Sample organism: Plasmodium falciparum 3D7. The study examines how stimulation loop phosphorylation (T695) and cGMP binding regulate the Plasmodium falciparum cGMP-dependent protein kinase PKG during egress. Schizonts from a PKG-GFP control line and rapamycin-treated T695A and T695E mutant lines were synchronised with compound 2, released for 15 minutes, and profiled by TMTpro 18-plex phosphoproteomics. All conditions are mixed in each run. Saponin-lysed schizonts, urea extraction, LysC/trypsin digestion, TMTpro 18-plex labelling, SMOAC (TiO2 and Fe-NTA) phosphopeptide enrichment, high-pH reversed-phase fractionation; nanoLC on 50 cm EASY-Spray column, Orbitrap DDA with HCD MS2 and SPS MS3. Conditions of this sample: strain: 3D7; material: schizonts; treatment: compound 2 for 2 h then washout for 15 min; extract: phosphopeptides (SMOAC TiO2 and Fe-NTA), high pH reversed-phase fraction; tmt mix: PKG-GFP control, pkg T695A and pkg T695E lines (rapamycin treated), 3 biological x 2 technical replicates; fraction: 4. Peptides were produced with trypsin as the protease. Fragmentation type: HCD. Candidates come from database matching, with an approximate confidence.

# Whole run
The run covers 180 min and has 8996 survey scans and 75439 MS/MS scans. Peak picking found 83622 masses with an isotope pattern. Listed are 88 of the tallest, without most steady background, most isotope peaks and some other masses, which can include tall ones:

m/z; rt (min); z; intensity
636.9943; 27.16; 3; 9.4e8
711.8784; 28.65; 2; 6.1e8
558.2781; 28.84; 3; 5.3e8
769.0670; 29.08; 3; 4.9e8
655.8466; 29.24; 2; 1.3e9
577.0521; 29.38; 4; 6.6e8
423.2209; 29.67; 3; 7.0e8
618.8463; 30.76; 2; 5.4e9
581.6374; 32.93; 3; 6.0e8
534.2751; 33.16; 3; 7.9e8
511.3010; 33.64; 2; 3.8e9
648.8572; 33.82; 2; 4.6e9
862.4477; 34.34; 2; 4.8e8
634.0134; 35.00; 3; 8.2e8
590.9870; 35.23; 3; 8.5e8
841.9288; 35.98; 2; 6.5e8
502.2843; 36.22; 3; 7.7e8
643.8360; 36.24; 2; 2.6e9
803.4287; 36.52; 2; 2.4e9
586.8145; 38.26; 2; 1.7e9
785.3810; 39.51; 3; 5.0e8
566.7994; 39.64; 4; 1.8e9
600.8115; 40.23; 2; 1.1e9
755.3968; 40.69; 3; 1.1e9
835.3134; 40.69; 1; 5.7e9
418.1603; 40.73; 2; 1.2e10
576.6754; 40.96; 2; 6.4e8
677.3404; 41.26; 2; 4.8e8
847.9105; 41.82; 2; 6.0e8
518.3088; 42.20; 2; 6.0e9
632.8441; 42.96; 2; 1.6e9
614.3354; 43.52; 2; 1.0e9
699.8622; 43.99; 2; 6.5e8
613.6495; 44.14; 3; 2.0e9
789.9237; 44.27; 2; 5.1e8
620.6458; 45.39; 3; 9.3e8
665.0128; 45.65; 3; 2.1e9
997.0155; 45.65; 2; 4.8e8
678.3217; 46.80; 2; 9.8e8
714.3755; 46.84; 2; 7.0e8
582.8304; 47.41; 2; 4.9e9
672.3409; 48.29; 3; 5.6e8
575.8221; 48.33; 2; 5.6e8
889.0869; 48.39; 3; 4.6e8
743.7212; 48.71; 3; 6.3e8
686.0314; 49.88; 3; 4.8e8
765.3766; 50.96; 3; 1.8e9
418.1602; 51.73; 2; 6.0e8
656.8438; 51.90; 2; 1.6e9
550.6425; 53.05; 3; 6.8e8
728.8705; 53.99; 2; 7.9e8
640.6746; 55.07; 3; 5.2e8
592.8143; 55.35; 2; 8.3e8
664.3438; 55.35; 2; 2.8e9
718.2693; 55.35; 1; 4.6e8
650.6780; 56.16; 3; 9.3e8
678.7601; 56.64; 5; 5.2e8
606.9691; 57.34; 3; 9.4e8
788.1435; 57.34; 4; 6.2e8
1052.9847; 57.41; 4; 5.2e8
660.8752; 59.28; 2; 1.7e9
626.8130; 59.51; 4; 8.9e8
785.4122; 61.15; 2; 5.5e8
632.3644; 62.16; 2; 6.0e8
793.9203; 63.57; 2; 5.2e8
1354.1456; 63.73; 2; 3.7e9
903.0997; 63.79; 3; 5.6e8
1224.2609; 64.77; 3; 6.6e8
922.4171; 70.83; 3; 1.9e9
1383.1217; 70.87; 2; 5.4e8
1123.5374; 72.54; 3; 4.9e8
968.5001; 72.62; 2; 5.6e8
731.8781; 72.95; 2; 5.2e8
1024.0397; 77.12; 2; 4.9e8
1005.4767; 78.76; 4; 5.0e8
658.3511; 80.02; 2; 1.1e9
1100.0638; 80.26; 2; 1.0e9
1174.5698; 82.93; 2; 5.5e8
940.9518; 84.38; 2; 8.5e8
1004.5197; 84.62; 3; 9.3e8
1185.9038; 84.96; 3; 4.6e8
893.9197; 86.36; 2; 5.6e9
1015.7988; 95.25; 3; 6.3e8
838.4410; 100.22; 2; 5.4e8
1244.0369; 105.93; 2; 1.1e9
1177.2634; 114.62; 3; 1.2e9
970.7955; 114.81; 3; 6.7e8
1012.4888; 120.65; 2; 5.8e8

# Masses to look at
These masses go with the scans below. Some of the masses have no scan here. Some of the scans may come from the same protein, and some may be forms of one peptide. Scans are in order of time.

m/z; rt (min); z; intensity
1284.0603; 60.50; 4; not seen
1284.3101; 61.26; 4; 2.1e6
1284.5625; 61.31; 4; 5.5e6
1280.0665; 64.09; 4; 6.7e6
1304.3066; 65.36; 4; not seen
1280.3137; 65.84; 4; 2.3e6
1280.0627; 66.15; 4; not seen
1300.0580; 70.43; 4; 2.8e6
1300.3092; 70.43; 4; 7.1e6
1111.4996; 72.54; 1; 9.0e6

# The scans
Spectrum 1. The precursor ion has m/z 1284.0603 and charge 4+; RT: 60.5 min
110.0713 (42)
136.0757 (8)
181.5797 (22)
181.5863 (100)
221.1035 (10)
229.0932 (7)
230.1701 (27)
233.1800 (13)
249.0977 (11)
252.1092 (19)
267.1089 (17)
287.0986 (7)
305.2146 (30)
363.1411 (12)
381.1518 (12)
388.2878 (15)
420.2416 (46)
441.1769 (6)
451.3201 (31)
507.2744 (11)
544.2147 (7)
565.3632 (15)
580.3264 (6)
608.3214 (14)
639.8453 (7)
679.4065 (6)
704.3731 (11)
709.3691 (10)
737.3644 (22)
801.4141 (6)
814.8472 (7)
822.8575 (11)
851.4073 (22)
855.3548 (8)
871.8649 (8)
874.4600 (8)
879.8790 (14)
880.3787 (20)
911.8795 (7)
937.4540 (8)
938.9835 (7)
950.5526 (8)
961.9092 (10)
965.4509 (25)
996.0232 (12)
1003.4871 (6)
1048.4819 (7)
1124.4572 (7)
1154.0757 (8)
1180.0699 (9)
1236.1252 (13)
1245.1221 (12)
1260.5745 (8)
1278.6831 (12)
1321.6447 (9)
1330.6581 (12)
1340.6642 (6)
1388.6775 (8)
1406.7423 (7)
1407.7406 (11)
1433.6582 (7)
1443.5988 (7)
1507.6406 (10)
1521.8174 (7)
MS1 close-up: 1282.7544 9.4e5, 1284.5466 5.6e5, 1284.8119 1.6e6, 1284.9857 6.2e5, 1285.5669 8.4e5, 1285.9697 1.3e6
Best hit: (tmtpro)-DSTENNM(ox)NTDEHNYYNNGNIS(ph)SNDLENNIQTNNRNNNK(tmtpro) [40%]; or (tmtpro)-DSTENNM(ox)NTDEHNYYNNGNISS(ph)NDLENNIQTNNRNNNK(tmtpro) [35%]; or (tmtpro)-DSTENNM(ox)NTDEHNY(ph)YNNGNISSNDLENNIQTNNRNNNK(tmtpro) [5%]; or anything else [20%]
The peaks do not settle the modification site.
Protein: Novel putative transporter 1, putative (PF3D7_0104800, Q8I291), if the peptide is right
Peak annotations (best match): 420.24: b(1) | 110.07: imm H | 451.32: y(1) | 305.21: tag ion | 965.45: b(6) | 737.36: b(4) | 851.41: b(5) | 565.36: y(2) | 608.32: b(3) | 1278.68: y(8) | 381.15: EHN internal | 363.14: EHN-H2O internal | 1407.74: y(9) M+1 | 507.27: b(2) | 1507.64: b(11)-CH4SO | 709.37: a(4) | 874.46: y(12)^2 | 136.08: imm Y | 937.45: a(6) | 639.85: y(8)^2 | 544.21: EHNY internal | 911.88: b(13)^2 | 938.98: y(13)^2 | 1406.74: y(9) | 1048.48: b(7)-CH4SO | 679.41: y(3) | 441.18: NYY internal | 580.33: a(3)

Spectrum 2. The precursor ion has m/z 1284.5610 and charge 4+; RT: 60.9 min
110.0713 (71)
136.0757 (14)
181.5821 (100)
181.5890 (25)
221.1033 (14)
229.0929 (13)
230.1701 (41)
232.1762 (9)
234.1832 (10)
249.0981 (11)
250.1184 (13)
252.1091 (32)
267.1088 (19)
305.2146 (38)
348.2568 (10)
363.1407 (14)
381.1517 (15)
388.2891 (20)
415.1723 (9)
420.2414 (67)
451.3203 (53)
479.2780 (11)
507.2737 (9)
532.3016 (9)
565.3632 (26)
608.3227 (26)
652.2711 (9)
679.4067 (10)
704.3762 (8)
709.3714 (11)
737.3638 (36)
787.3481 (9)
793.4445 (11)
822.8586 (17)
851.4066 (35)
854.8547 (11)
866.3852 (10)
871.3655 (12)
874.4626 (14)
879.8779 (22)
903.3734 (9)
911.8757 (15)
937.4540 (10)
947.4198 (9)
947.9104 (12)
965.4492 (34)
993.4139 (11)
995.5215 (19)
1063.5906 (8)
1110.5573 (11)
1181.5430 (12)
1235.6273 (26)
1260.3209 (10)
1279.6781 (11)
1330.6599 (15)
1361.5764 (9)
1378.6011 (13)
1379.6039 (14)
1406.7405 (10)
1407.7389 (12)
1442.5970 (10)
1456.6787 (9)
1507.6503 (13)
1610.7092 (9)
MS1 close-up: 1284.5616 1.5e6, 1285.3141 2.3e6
Best hit: (tmtpro)-DSTENNM(ox)NTDEHNYY(ph)NN(deam)GNISSNDLENNIQTNNRNNNK(tmtpro) selected as M+1 [30%]; or (tmtpro)-DSTENNM(ox)NTDEHNYY(ph)NNGNISSN(deam)DLENNIQTNNRNNNK(tmtpro) selected as M+1 [15%]; or (tmtpro)-DSTENNM(ox)NTDEHNYYNNGNIS(ph)SNDLENNIQTNNRNNNK(tmtpro) selected as M+2 [15%]; or (tmtpro)-DSTENNM(ox)NTDEHNYYNNGNISS(ph)NDLENNIQTNNRNNNK(tmtpro) selected as M+2 [15%]; or anything else [25%]
Protein: Novel putative transporter 1, putative (PF3D7_0104800, Q8I291), if the peptide is right
Peak annotations (best match): 110.07: imm H | 420.24: b(1) | 451.32: y(1) | 305.21: tag ion | 737.36: b(4) | 851.41: b(5) | 965.45: b(6) | 252.11: HN internal | 608.32: b(3) | 565.36: y(2) | 995.52: y(14)^2 | 267.11: EH internal | 381.15: EHN internal | 1330.66: y(21)-NH3^2 | 911.88: b(13)^2 | 1379.60: b(10)-CH4SO M+1 | 136.08: imm Y | 363.14: EHN-H2O internal | 874.46: y(12)^2 | 1378.60: b(10)-CH4SO | 1507.65: b(11)-CH4SO | 229.09: NN internal | 1407.74: y(9) M+1 | 479.28: a(2) | 854.85: b(12)^2 | 709.37: a(4) | 249.10: EH-H2O internal | 793.44: y(4) | 993.41: b(14)^2 | 1406.74: y(9) | 937.45: a(6) | 1442.60: b(10) | 679.41: y(3) | 507.27: b(2) | 415.17: HNY internal | 532.30: y(6)^2 | 1063.59: y(6)

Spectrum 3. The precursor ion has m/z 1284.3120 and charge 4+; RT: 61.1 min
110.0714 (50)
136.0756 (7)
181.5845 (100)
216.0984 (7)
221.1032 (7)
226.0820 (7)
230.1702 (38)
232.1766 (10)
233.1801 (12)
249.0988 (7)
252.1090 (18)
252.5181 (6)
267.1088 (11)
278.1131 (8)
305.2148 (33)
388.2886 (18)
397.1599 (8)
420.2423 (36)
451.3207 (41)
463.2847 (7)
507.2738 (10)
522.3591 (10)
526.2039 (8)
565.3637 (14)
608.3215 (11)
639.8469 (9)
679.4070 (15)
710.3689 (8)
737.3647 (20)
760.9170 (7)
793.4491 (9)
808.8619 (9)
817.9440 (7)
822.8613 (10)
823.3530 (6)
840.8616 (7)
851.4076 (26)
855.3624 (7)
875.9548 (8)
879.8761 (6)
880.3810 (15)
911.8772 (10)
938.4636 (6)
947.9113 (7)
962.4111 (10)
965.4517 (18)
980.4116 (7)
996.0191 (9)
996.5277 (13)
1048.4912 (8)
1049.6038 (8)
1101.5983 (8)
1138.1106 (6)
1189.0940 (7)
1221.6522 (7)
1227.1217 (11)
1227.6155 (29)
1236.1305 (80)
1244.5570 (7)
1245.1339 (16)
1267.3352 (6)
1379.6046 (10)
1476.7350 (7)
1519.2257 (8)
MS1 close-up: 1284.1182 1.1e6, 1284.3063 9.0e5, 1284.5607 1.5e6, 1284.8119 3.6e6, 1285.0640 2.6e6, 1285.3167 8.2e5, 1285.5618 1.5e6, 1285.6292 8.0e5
Best hit: (tmtpro)-DSTENNM(ox)NTDEHNY(ph)YNNGNISSNDLENN(deam)IQTNNRNNNK(tmtpro) [15%]; or (tmtpro)-DSTENNM(ox)NTDEHNY(ph)YNNGNISSNDLENNIQ(deam)TNNRNNNK(tmtpro) [10%]; or (tmtpro)-DSTENNM(ox)NTDEHNY(ph)YNNGNISSNDLEN(deam)NIQTNNRNNNK(tmtpro) [10%]; or (tmtpro)-DSTENNM(ox)NTDEHNYYNNGNIS(ph)SNDLENNIQTNNRNNNK(tmtpro) selected as M+1 [10%]; or anything else [55%]
Protein: Novel putative transporter 1, putative (PF3D7_0104800, Q8I291), if the peptide is right
Peak annotations (best match): 110.07: imm H | 451.32: y(1) | 420.24: b(1) | 305.21: tag ion | 851.41: b(5) | 737.36: b(4) | 965.45: b(6) | 679.41: y(3) | 565.36: y(2) | 996.53: y(14)^2 M+1 | 608.32: b(3) | 507.27: b(2) | 911.88: b(13)^2 | 639.85: y(8)^2 | 996.02: y(14)^2 | 793.45: y(4) | 1048.49: b(7)-CH4SO | 136.08: imm Y

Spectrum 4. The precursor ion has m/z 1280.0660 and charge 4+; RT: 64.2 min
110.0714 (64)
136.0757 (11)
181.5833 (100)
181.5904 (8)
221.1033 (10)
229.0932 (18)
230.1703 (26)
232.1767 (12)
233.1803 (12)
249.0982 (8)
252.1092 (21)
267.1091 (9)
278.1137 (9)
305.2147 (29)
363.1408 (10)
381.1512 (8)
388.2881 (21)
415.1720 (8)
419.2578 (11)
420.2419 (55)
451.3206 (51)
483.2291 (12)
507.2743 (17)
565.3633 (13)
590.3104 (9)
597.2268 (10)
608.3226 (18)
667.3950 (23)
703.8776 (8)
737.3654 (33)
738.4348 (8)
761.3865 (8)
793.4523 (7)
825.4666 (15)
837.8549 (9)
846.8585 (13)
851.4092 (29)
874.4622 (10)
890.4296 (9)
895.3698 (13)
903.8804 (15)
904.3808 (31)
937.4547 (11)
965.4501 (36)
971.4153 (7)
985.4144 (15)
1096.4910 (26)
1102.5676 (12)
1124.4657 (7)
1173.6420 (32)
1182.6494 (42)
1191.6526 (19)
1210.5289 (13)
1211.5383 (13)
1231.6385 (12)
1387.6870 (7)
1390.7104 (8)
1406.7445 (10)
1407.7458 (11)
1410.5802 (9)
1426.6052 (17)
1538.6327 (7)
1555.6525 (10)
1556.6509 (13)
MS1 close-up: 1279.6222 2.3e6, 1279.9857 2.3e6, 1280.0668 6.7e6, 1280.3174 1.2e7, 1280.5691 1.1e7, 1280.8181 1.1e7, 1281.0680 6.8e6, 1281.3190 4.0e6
Best hit: (tmtpro)-DSTENNMNTDEHNYYNNGNIS(ph)SNDLENNIQTNNRNNNK(tmtpro) [45%]; or (tmtpro)-DSTENNMNTDEHNYYNNGNISS(ph)NDLENNIQTNNRNNNK(tmtpro) [40%]; or anything else [15%]
The peaks do not settle the modification site.
Protein: Novel putative transporter 1, putative (PF3D7_0104800, Q8I291)
Peak annotations (best match): 110.07: imm H | 420.24: b(1) | 451.32: y(1) | 965.45: b(6) | 737.37: b(4) | 904.38: b(13)^2 M+1 | 851.41: b(5) | 305.21: tag ion | 1096.49: b(7) | 252.11: HN internal | 608.32: b(3) | 229.09: NN internal | 507.27: b(2) | 1426.61: b(10) | 985.41: b(14)^2 | 903.88: b(13)^2 | 895.37: b(13)-NH3^2 | 1211.54: b(8) M+1 | 1556.65: b(11) M+1 | 846.86: b(12)^2 | 565.36: y(2) | 1210.53: b(8) | 1407.75: y(9) M+1 | 136.08: imm Y | 937.45: a(6) | 1555.65: b(11) | 1406.74: y(9) | 874.46: y(12)^2 | 363.14: EHN-H2O internal | 590.31: b(3)-H2O | 267.11: EH internal | 278.11: NY internal | 837.85: b(12)-H2O^2 | 415.17: HNY internal | 703.88: y(9)^2 | 381.15: EHN internal | 249.10: EH-H2O internal | 793.45: y(4) | 1538.63: b(11)-NH3

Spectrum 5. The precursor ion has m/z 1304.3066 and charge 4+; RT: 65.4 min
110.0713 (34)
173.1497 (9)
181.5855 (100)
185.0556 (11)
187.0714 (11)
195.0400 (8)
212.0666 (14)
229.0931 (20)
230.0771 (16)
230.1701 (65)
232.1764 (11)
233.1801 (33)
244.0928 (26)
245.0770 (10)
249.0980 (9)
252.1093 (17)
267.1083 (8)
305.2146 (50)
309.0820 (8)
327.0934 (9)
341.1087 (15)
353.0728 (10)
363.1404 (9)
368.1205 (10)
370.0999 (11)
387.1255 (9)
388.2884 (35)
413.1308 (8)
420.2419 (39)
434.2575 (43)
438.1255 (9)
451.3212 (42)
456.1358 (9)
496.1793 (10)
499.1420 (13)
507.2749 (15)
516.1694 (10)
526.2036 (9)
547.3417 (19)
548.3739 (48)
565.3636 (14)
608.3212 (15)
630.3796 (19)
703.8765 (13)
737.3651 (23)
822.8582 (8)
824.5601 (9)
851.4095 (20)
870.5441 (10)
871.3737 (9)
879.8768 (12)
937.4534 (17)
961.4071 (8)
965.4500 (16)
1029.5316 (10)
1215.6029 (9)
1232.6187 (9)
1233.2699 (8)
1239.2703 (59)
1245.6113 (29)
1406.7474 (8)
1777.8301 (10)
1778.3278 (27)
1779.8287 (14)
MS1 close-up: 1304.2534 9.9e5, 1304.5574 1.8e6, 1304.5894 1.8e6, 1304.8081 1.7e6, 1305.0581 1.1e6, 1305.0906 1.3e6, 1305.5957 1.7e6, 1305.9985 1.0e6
Best hit: (tmtpro)-DSTENNM(ox)NTDEHNYYNNGNIS(ph)S(ph)NDLENNIQTNNRNNNK(tmtpro) selected as M+1 [10%]; or (tmtpro)-DSTENNM(ox)NT(ph)DEHNYYNNGNISS(ph)NDLENNIQTNNRNNNK(tmtpro) selected as M+1 [10%]; or (tmtpro)-DSTENNM(ox)NT(ph)DEHNYYNNGNIS(ph)SNDLENNIQTNNRNNNK(tmtpro) selected as M+1 [10%]; or (tmtpro)-DSTENNM(ox)NTDEHNY(ph)YNNGNIS(ph)SNDLENNIQTNNRNNNK(tmtpro) selected as M+1 [5%]; or anything else [65%]
The peaks do not settle the modification site.
Protein: Novel putative transporter 1, putative (PF3D7_0104800, Q8I291), if the peptide is right
Peak annotations (best match): 305.21: tag ion | 451.32: y(1) | 420.24: b(1) | 110.07: imm H | 737.37: b(4) | 851.41: b(5) | 937.45: a(6) | 965.45: b(6) | 507.27: b(2) | 608.32: b(3) | 565.36: y(2) | 703.88: y(9)^2 | 1406.75: y(9)

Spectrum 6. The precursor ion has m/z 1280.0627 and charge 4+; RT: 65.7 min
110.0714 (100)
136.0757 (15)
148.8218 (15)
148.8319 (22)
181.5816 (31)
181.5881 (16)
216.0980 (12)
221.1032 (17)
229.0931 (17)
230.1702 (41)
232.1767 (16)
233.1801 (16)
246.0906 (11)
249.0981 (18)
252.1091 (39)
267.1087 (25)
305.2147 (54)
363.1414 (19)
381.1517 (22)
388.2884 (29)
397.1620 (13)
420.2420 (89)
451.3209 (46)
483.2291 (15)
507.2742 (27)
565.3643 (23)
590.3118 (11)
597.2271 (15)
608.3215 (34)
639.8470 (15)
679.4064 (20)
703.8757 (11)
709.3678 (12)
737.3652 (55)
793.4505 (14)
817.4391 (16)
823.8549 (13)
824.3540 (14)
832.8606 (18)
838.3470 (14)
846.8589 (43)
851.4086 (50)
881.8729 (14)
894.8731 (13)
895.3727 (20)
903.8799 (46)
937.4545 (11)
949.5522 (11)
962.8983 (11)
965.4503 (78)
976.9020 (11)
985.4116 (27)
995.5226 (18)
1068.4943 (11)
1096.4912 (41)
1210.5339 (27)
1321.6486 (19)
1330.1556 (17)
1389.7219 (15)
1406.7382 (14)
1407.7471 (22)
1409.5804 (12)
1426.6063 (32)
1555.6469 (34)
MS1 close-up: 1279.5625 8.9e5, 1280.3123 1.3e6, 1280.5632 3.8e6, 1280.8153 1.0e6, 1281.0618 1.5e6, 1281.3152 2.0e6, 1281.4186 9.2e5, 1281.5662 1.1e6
Best hit: (tmtpro)-DSTENNMNTDEHNYYNNGNIS(ph)SNDLENNIQTNNRNNNK(tmtpro) [50%]; or (tmtpro)-DSTENNMNTDEHNYYNNGNISS(ph)NDLENNIQTNNRNNNK(tmtpro) [45%]
The peaks do not settle the modification site.
Protein: Novel putative transporter 1, putative (PF3D7_0104800, Q8I291)
Peak annotations (best match): 110.07: imm H | 420.24: b(1) | 965.45: b(6) | 737.37: b(4) | 305.21: tag ion | 851.41: b(5) | 451.32: y(1) | 903.88: b(13)^2 | 846.86: b(12)^2 | 1096.49: b(7) | 252.11: HN internal | 1555.65: b(11) | 608.32: b(3) | 1426.61: b(10) | 985.41: b(14)^2 | 1210.53: b(8) | 507.27: b(2) | 267.11: EH internal | 565.36: y(2) | 381.15: EHN internal | 1407.75: y(9) M+1 | 679.41: y(3) | 895.37: b(13)-NH3^2 | 363.14: EHN-H2O internal | 249.10: EH-H2O internal | 995.52: y(14)^2 | 1330.16: y(21)-H3PO4^2 | 229.09: NN internal | 817.44: y(11)^2 | 639.85: y(8)^2 | 136.08: imm Y | 1389.72: y(9)-NH3 | 838.35: b(12)-NH3^2 | 793.45: y(4) | 1406.74: y(9) | 894.87: b(13)-H2O^2 | 216.10: NT internal | 709.37: a(4) | 1409.58: b(10)-NH3 | 1068.49: a(7) | 949.55: y(5) | 937.45: a(6) | 703.88: y(9)^2 | 590.31: b(3)-H2O | 246.09: NM internal | 976.90: b(14)-NH3^2

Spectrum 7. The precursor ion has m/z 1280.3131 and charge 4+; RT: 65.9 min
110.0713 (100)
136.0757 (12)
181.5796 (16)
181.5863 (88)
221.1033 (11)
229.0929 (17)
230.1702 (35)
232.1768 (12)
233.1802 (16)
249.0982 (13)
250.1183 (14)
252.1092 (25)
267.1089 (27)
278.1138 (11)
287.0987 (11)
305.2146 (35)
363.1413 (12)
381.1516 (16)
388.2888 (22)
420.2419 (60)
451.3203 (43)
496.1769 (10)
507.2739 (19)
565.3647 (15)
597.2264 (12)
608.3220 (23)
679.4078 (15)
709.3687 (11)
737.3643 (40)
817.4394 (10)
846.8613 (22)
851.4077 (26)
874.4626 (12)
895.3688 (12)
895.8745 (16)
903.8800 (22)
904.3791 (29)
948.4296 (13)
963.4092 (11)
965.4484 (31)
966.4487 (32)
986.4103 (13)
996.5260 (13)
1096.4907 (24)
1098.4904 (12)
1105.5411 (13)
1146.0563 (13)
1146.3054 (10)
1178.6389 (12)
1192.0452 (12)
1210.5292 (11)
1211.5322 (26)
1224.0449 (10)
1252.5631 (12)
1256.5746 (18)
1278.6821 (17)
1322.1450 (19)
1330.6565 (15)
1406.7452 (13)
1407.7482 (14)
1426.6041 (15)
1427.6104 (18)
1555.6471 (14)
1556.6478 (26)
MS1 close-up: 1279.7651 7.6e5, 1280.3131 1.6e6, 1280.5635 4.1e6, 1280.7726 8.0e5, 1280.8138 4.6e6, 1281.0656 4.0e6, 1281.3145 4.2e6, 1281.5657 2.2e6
Best hit: (tmtpro)-DSTENNMNTDEHNYYNNGNIS(ph)SNDLENNIQTNNRNNNK(tmtpro) selected as M+1 [40%]; or (tmtpro)-DSTENNMNTDEHNYYNNGNISS(ph)NDLENNIQTNNRNNNK(tmtpro) selected as M+1 [35%]; or (tmtpro)-DSTENNMNTDEHNY(ph)YNN(deam)GNISSNDLENNIQTNNRNNNK(tmtpro) [10%]; or anything else [15%]
Protein: Novel putative transporter 1, putative (PF3D7_0104800, Q8I291)
Peak annotations (best match): 110.07: imm H | 420.24: b(1) | 451.32: y(1) | 737.36: b(4) | 305.21: tag ion | 966.45: b(6) M+1 | 965.45: b(6) | 904.38: b(13)^2 M+1 | 267.11: EH internal | 1211.53: b(8) M+1 | 1556.65: b(11) M+1 | 851.41: b(5) | 252.11: HN internal | 1096.49: b(7) | 608.32: b(3) | 903.88: b(13)^2 | 846.86: b(12)^2 | 507.27: b(2) | 1427.61: b(10) M+1 | 229.09: NN internal | 1278.68: y(8) | 895.87: b(13)-NH3^2 M+1 | 381.15: EHN internal | 1426.60: b(10) | 679.41: y(3) | 565.36: y(2) | 250.12: NY-CO internal | 1407.75: y(9) M+1 | 1555.65: b(11) | 948.43: b(6)-NH3 | 249.10: EH-H2O internal | 1406.75: y(9) | 895.37: b(13)-NH3^2 | 136.08: imm Y | 874.46: y(12)^2 | 363.14: EHN-H2O internal | 709.37: a(4) | 1210.53: b(8) | 278.11: NY internal | 817.44: y(11)^2 | 496.18: DEHN internal

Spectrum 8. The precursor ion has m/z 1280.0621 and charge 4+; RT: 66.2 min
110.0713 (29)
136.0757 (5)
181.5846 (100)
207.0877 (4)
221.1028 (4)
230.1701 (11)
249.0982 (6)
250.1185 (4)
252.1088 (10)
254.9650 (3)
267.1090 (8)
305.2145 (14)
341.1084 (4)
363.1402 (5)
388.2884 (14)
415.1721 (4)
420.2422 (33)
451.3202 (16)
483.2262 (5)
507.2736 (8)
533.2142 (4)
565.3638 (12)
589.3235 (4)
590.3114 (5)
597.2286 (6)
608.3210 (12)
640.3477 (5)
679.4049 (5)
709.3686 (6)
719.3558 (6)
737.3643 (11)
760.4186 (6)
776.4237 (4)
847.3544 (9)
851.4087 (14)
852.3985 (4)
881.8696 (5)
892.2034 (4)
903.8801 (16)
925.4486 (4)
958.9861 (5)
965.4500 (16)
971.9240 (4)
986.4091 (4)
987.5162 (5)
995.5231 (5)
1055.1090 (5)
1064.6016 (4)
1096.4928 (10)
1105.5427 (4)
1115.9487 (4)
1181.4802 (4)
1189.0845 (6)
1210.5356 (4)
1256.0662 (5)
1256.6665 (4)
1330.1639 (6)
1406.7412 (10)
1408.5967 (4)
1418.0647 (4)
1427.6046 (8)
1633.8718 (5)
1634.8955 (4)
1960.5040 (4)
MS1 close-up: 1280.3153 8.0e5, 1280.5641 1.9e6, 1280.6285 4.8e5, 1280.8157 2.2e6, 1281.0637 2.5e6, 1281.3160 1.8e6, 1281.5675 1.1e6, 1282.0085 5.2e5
Best hit: (tmtpro)-DSTENNMNTDEHNYYNNGNIS(ph)SNDLENNIQTNNRNNNK(tmtpro) [40%]; or (tmtpro)-DSTENNMNTDEHNYYNNGNISS(ph)NDLENNIQTNNRNNNK(tmtpro) [40%]; or (tmtpro)-DSTENNMNTDEHNY(ph)YNNGNISSNDLENNIQTNNRNNNK(tmtpro) [5%]; or anything else [15%]
The peaks do not settle the modification site.
Protein: Novel putative transporter 1, putative (PF3D7_0104800, Q8I291)
Peak annotations (best match): 420.24: b(1) | 110.07: imm H | 965.45: b(6) | 903.88: b(13)^2 | 451.32: y(1) | 851.41: b(5) | 305.21: tag ion | 608.32: b(3) | 565.36: y(2) | 737.36: b(4) | 1406.74: y(9) | 1096.49: b(7) | 252.11: HN internal | 507.27: b(2) | 267.11: EH internal | 719.36: b(4)-H2O | 249.10: EH-H2O internal | 760.42: y(10)^2 | 1330.16: y(21)-H3PO4^2 | 709.37: a(4) | 995.52: y(14)^2 | 679.40: y(3) | 136.08: imm Y | 590.31: b(3)-H2O | 1633.87: y(11) | 1210.54: b(8) | 1408.60: b(10)-H2O | 415.17: HNY internal | 776.42: y(4)-NH3 | 589.32: y(7)^2

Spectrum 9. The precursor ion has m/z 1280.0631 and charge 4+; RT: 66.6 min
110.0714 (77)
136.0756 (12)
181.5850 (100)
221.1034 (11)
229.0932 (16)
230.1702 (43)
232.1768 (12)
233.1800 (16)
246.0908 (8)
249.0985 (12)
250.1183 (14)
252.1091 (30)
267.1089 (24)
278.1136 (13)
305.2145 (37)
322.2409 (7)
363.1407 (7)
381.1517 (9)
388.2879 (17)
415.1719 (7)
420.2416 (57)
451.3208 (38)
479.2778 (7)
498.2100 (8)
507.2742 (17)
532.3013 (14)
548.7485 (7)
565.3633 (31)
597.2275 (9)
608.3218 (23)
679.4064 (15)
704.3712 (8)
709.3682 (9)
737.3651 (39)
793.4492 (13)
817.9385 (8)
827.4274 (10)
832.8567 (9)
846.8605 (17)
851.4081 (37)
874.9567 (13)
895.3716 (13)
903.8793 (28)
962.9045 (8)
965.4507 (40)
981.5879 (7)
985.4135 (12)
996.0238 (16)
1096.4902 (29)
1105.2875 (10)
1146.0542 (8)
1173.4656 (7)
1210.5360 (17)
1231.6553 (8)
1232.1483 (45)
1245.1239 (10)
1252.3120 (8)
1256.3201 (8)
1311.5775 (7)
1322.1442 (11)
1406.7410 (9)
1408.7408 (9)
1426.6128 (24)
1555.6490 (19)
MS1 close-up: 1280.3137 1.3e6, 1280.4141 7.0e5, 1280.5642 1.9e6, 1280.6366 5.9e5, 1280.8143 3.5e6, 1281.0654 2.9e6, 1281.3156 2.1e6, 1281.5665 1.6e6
Best hit: (tmtpro)-DSTENNMNTDEHNYYNNGNIS(ph)SNDLENNIQTNNRNNNK(tmtpro) [45%]; or (tmtpro)-DSTENNMNTDEHNYYNNGNISS(ph)NDLENNIQTNNRNNNK(tmtpro) [45%]
The peaks do not settle the modification site.
Protein: Novel putative transporter 1, putative (PF3D7_0104800, Q8I291)
Peak annotations (best match): 110.07: imm H | 420.24: b(1) | 965.45: b(6) | 737.37: b(4) | 451.32: y(1) | 851.41: b(5) | 305.21: tag ion | 565.36: y(2) | 252.11: HN internal | 1096.49: b(7) | 903.88: b(13)^2 | 1426.61: b(10) | 267.11: EH internal | 608.32: b(3) | 1555.65: b(11) | 507.27: b(2) | 1210.54: b(8) | 846.86: b(12)^2 | 229.09: NN internal | 679.41: y(3) | 250.12: NY-CO internal | 532.30: y(6)^2 | 278.11: NY internal | 895.37: b(13)-NH3^2 | 793.45: y(4) | 136.08: imm Y | 249.10: EH-H2O internal | 985.41: b(14)^2 | 381.15: EHN internal | 1406.74: y(9) | 709.37: a(4) | 246.09: NM internal | 1311.58: b(9) | 415.17: HNY internal | 363.14: EHN-H2O internal | 479.28: a(2)

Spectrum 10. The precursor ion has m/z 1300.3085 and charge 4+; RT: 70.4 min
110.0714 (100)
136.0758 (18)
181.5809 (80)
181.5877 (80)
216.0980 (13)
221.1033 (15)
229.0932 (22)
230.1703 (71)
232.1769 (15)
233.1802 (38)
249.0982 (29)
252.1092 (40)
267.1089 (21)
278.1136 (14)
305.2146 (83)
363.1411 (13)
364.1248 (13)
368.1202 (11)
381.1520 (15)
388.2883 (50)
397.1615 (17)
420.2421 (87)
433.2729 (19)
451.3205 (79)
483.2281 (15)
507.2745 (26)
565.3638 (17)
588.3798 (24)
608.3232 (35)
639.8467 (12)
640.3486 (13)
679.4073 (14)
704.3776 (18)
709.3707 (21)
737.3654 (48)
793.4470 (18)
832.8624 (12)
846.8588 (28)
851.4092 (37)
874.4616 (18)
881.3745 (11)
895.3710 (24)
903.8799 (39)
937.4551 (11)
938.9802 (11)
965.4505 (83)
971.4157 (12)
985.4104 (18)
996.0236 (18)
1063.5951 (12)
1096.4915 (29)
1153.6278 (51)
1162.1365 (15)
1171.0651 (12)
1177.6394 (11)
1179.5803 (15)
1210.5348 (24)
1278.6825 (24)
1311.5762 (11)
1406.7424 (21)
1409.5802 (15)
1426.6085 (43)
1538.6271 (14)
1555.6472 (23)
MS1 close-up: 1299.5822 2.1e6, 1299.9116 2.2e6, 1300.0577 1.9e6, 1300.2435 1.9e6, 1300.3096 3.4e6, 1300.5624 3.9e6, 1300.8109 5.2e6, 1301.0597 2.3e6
Best hit: (tmtpro)-DSTENNMNTDEHNYYNNGNIS(ph)S(ph)NDLENNIQTNNRNNNK(tmtpro) selected as M+1 [55%]; or (tmtpro)-DSTENNMNTDEHNYY(ph)NNGNIS(ph)SNDLENNIQTNNRNNNK(tmtpro) selected as M+1 [15%]; or (tmtpro)-DSTENNMNTDEHNYY(ph)NNGNISS(ph)NDLENNIQTNNRNNNK(tmtpro) selected as M+1 [15%]; or (tmtpro)-DSTENNMNTDEHNYY(ph)NN(deam)GNISS(ph)NDLENNIQTNNRNNNK(tmtpro) [5%]
Protein: Novel putative transporter 1, putative (PF3D7_0104800, Q8I291)
Peak annotations (best match): 110.07: imm H | 420.24: b(1) | 305.21: tag ion | 965.45: b(6) | 451.32: y(1) | 737.37: b(4) | 1426.61: b(10) | 252.11: HN internal | 903.88: b(13)^2 | 851.41: b(5) | 608.32: b(3) | 249.10: EH-H2O internal | 1096.49: b(7) | 846.86: b(12)^2 | 507.27: b(2) | 1210.53: b(8) | 895.37: b(13)-NH3^2 | 1278.68: y(8) | 1555.65: b(11) | 229.09: NN internal | 267.11: EH internal | 709.37: a(4) | 1406.74: y(9) | 874.46: y(12)^2 | 136.08: imm Y | 793.45: y(4) | 985.41: b(14)^2 | 565.36: y(2) | 1409.58: b(10)-NH3 | 381.15: EHN internal | 278.11: NY internal | 679.41: y(3) | 1538.63: b(11)-NH3 | 640.35: y(8)^2 M+1 | 363.14: EHN-H2O internal | 216.10: NT internal | 639.85: y(8)^2 | 1063.60: y(6) | 1311.58: b(9) | 937.46: a(6) | 938.98: y(13)^2 | 1177.64: y(7)

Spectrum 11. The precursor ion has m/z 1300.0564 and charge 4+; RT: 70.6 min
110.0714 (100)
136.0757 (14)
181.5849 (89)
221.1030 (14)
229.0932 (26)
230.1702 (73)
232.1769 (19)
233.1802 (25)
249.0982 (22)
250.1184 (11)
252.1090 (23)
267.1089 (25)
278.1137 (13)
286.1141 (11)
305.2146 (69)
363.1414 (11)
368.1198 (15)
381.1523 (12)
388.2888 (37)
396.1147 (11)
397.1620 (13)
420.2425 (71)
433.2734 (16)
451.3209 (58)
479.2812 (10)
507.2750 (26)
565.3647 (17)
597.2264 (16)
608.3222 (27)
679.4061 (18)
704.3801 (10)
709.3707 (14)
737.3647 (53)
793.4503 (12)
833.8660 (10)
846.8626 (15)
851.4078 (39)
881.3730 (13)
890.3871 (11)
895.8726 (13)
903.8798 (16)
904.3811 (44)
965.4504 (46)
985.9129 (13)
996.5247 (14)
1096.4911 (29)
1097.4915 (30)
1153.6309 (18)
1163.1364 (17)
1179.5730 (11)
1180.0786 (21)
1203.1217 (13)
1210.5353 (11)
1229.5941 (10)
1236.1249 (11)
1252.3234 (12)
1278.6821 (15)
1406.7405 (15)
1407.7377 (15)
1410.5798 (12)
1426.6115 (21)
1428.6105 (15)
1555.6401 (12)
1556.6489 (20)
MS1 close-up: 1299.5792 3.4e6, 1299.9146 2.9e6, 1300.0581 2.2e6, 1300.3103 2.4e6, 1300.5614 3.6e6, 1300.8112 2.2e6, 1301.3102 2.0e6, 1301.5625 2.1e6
Best hit: (tmtpro)-DSTENNMNTDEHNYYNNGNIS(ph)S(ph)NDLENNIQTNNRNNNK(tmtpro) [45%]; or (tmtpro)-DSTENNMNTDEHNYY(ph)NNGNIS(ph)SNDLENNIQTNNRNNNK(tmtpro) [10%]; or (tmtpro)-DSTENNMNTDEHNYY(ph)NNGNISS(ph)NDLENNIQTNNRNNNK(tmtpro) [10%]; or (tmtpro)-DSTENNMNTDEHNY(ph)YNNGNIS(ph)SNDLENNIQTNNRNNNK(tmtpro) [10%]; or anything else [25%]
The peaks do not settle the modification site.
Protein: Novel putative transporter 1, putative (PF3D7_0104800, Q8I291), if the peptide is right
Peak annotations (best match): 110.07: imm H | 420.24: b(1) | 305.21: tag ion | 451.32: y(1) | 737.36: b(4) | 965.45: b(6) | 851.41: b(5) | 1097.49: b(7) M+1 | 1096.49: b(7) | 608.32: b(3) | 229.09: NN internal | 507.28: b(2) | 267.11: EH internal | 252.11: HN internal | 249.10: EH-H2O internal | 1426.61: b(10) | 1556.65: b(11) M+1 | 679.41: y(3) | 565.36: y(2) | 903.88: b(13)^2 | 846.86: b(12)^2 | 1407.74: y(9) M+1 | 1278.68: y(8) | 1406.74: y(9) | 136.08: imm Y | 709.37: a(4) | 278.11: NY internal | 793.45: y(4) | 381.15: EHN internal | 1555.64: b(11) | 250.12: NY-CO internal | 286.11: NNG internal | 363.14: EHN-H2O internal | 1210.54: b(8) | 479.28: a(2)

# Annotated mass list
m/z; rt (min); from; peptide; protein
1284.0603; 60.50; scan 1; (tmtpro)-DSTENNM(ox)NTDEHNYYNNGNIS(ph)SNDLENNIQTNNRNNNK(tmtpro) (only a guess); Novel putative transporter 1, putative (Q8I291), if the peptide is right
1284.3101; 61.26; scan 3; (tmtpro)-DSTENNM(ox)NTDEHNY(ph)YNNGNISSNDLENN(deam)IQTNNRNNNK(tmtpro) (only a guess); Novel putative transporter 1, putative (Q8I291), if the peptide is right
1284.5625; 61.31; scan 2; (tmtpro)-DSTENNM(ox)NTDEHNYY(ph)NN(deam)GNISSNDLENNIQTNNRNNNK(tmtpro) selected as M+1 (only a guess); Novel putative transporter 1, putative (Q8I291), if the peptide is right
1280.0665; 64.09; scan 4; (tmtpro)-DSTENNMNTDEHNYYNNGNIS(ph)SNDLENNIQTNNRNNNK(tmtpro) (site uncertain); Novel putative transporter 1, putative (Q8I291)
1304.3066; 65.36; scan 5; (tmtpro)-DSTENNM(ox)NTDEHNYYNNGNIS(ph)S(ph)NDLENNIQTNNRNNNK(tmtpro) selected as M+1 (only a guess); Novel putative transporter 1, putative (Q8I291), if the peptide is right
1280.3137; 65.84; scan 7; (tmtpro)-DSTENNMNTDEHNYYNNGNIS(ph)SNDLENNIQTNNRNNNK(tmtpro) selected as M+1 (modification uncertain); Novel putative transporter 1, putative (Q8I291)
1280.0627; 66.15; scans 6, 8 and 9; (tmtpro)-DSTENNMNTDEHNYYNNGNIS(ph)SNDLENNIQTNNRNNNK(tmtpro) (site uncertain); Novel putative transporter 1, putative (Q8I291)
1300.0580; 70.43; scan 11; (tmtpro)-DSTENNMNTDEHNYYNNGNIS(ph)S(ph)NDLENNIQTNNRNNNK(tmtpro) (only a guess); Novel putative transporter 1, putative (Q8I291), if the peptide is right
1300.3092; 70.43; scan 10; (tmtpro)-DSTENNMNTDEHNYYNNGNIS(ph)S(ph)NDLENNIQTNNRNNNK(tmtpro) selected as M+1 (modification uncertain); Novel putative transporter 1, putative (Q8I291)
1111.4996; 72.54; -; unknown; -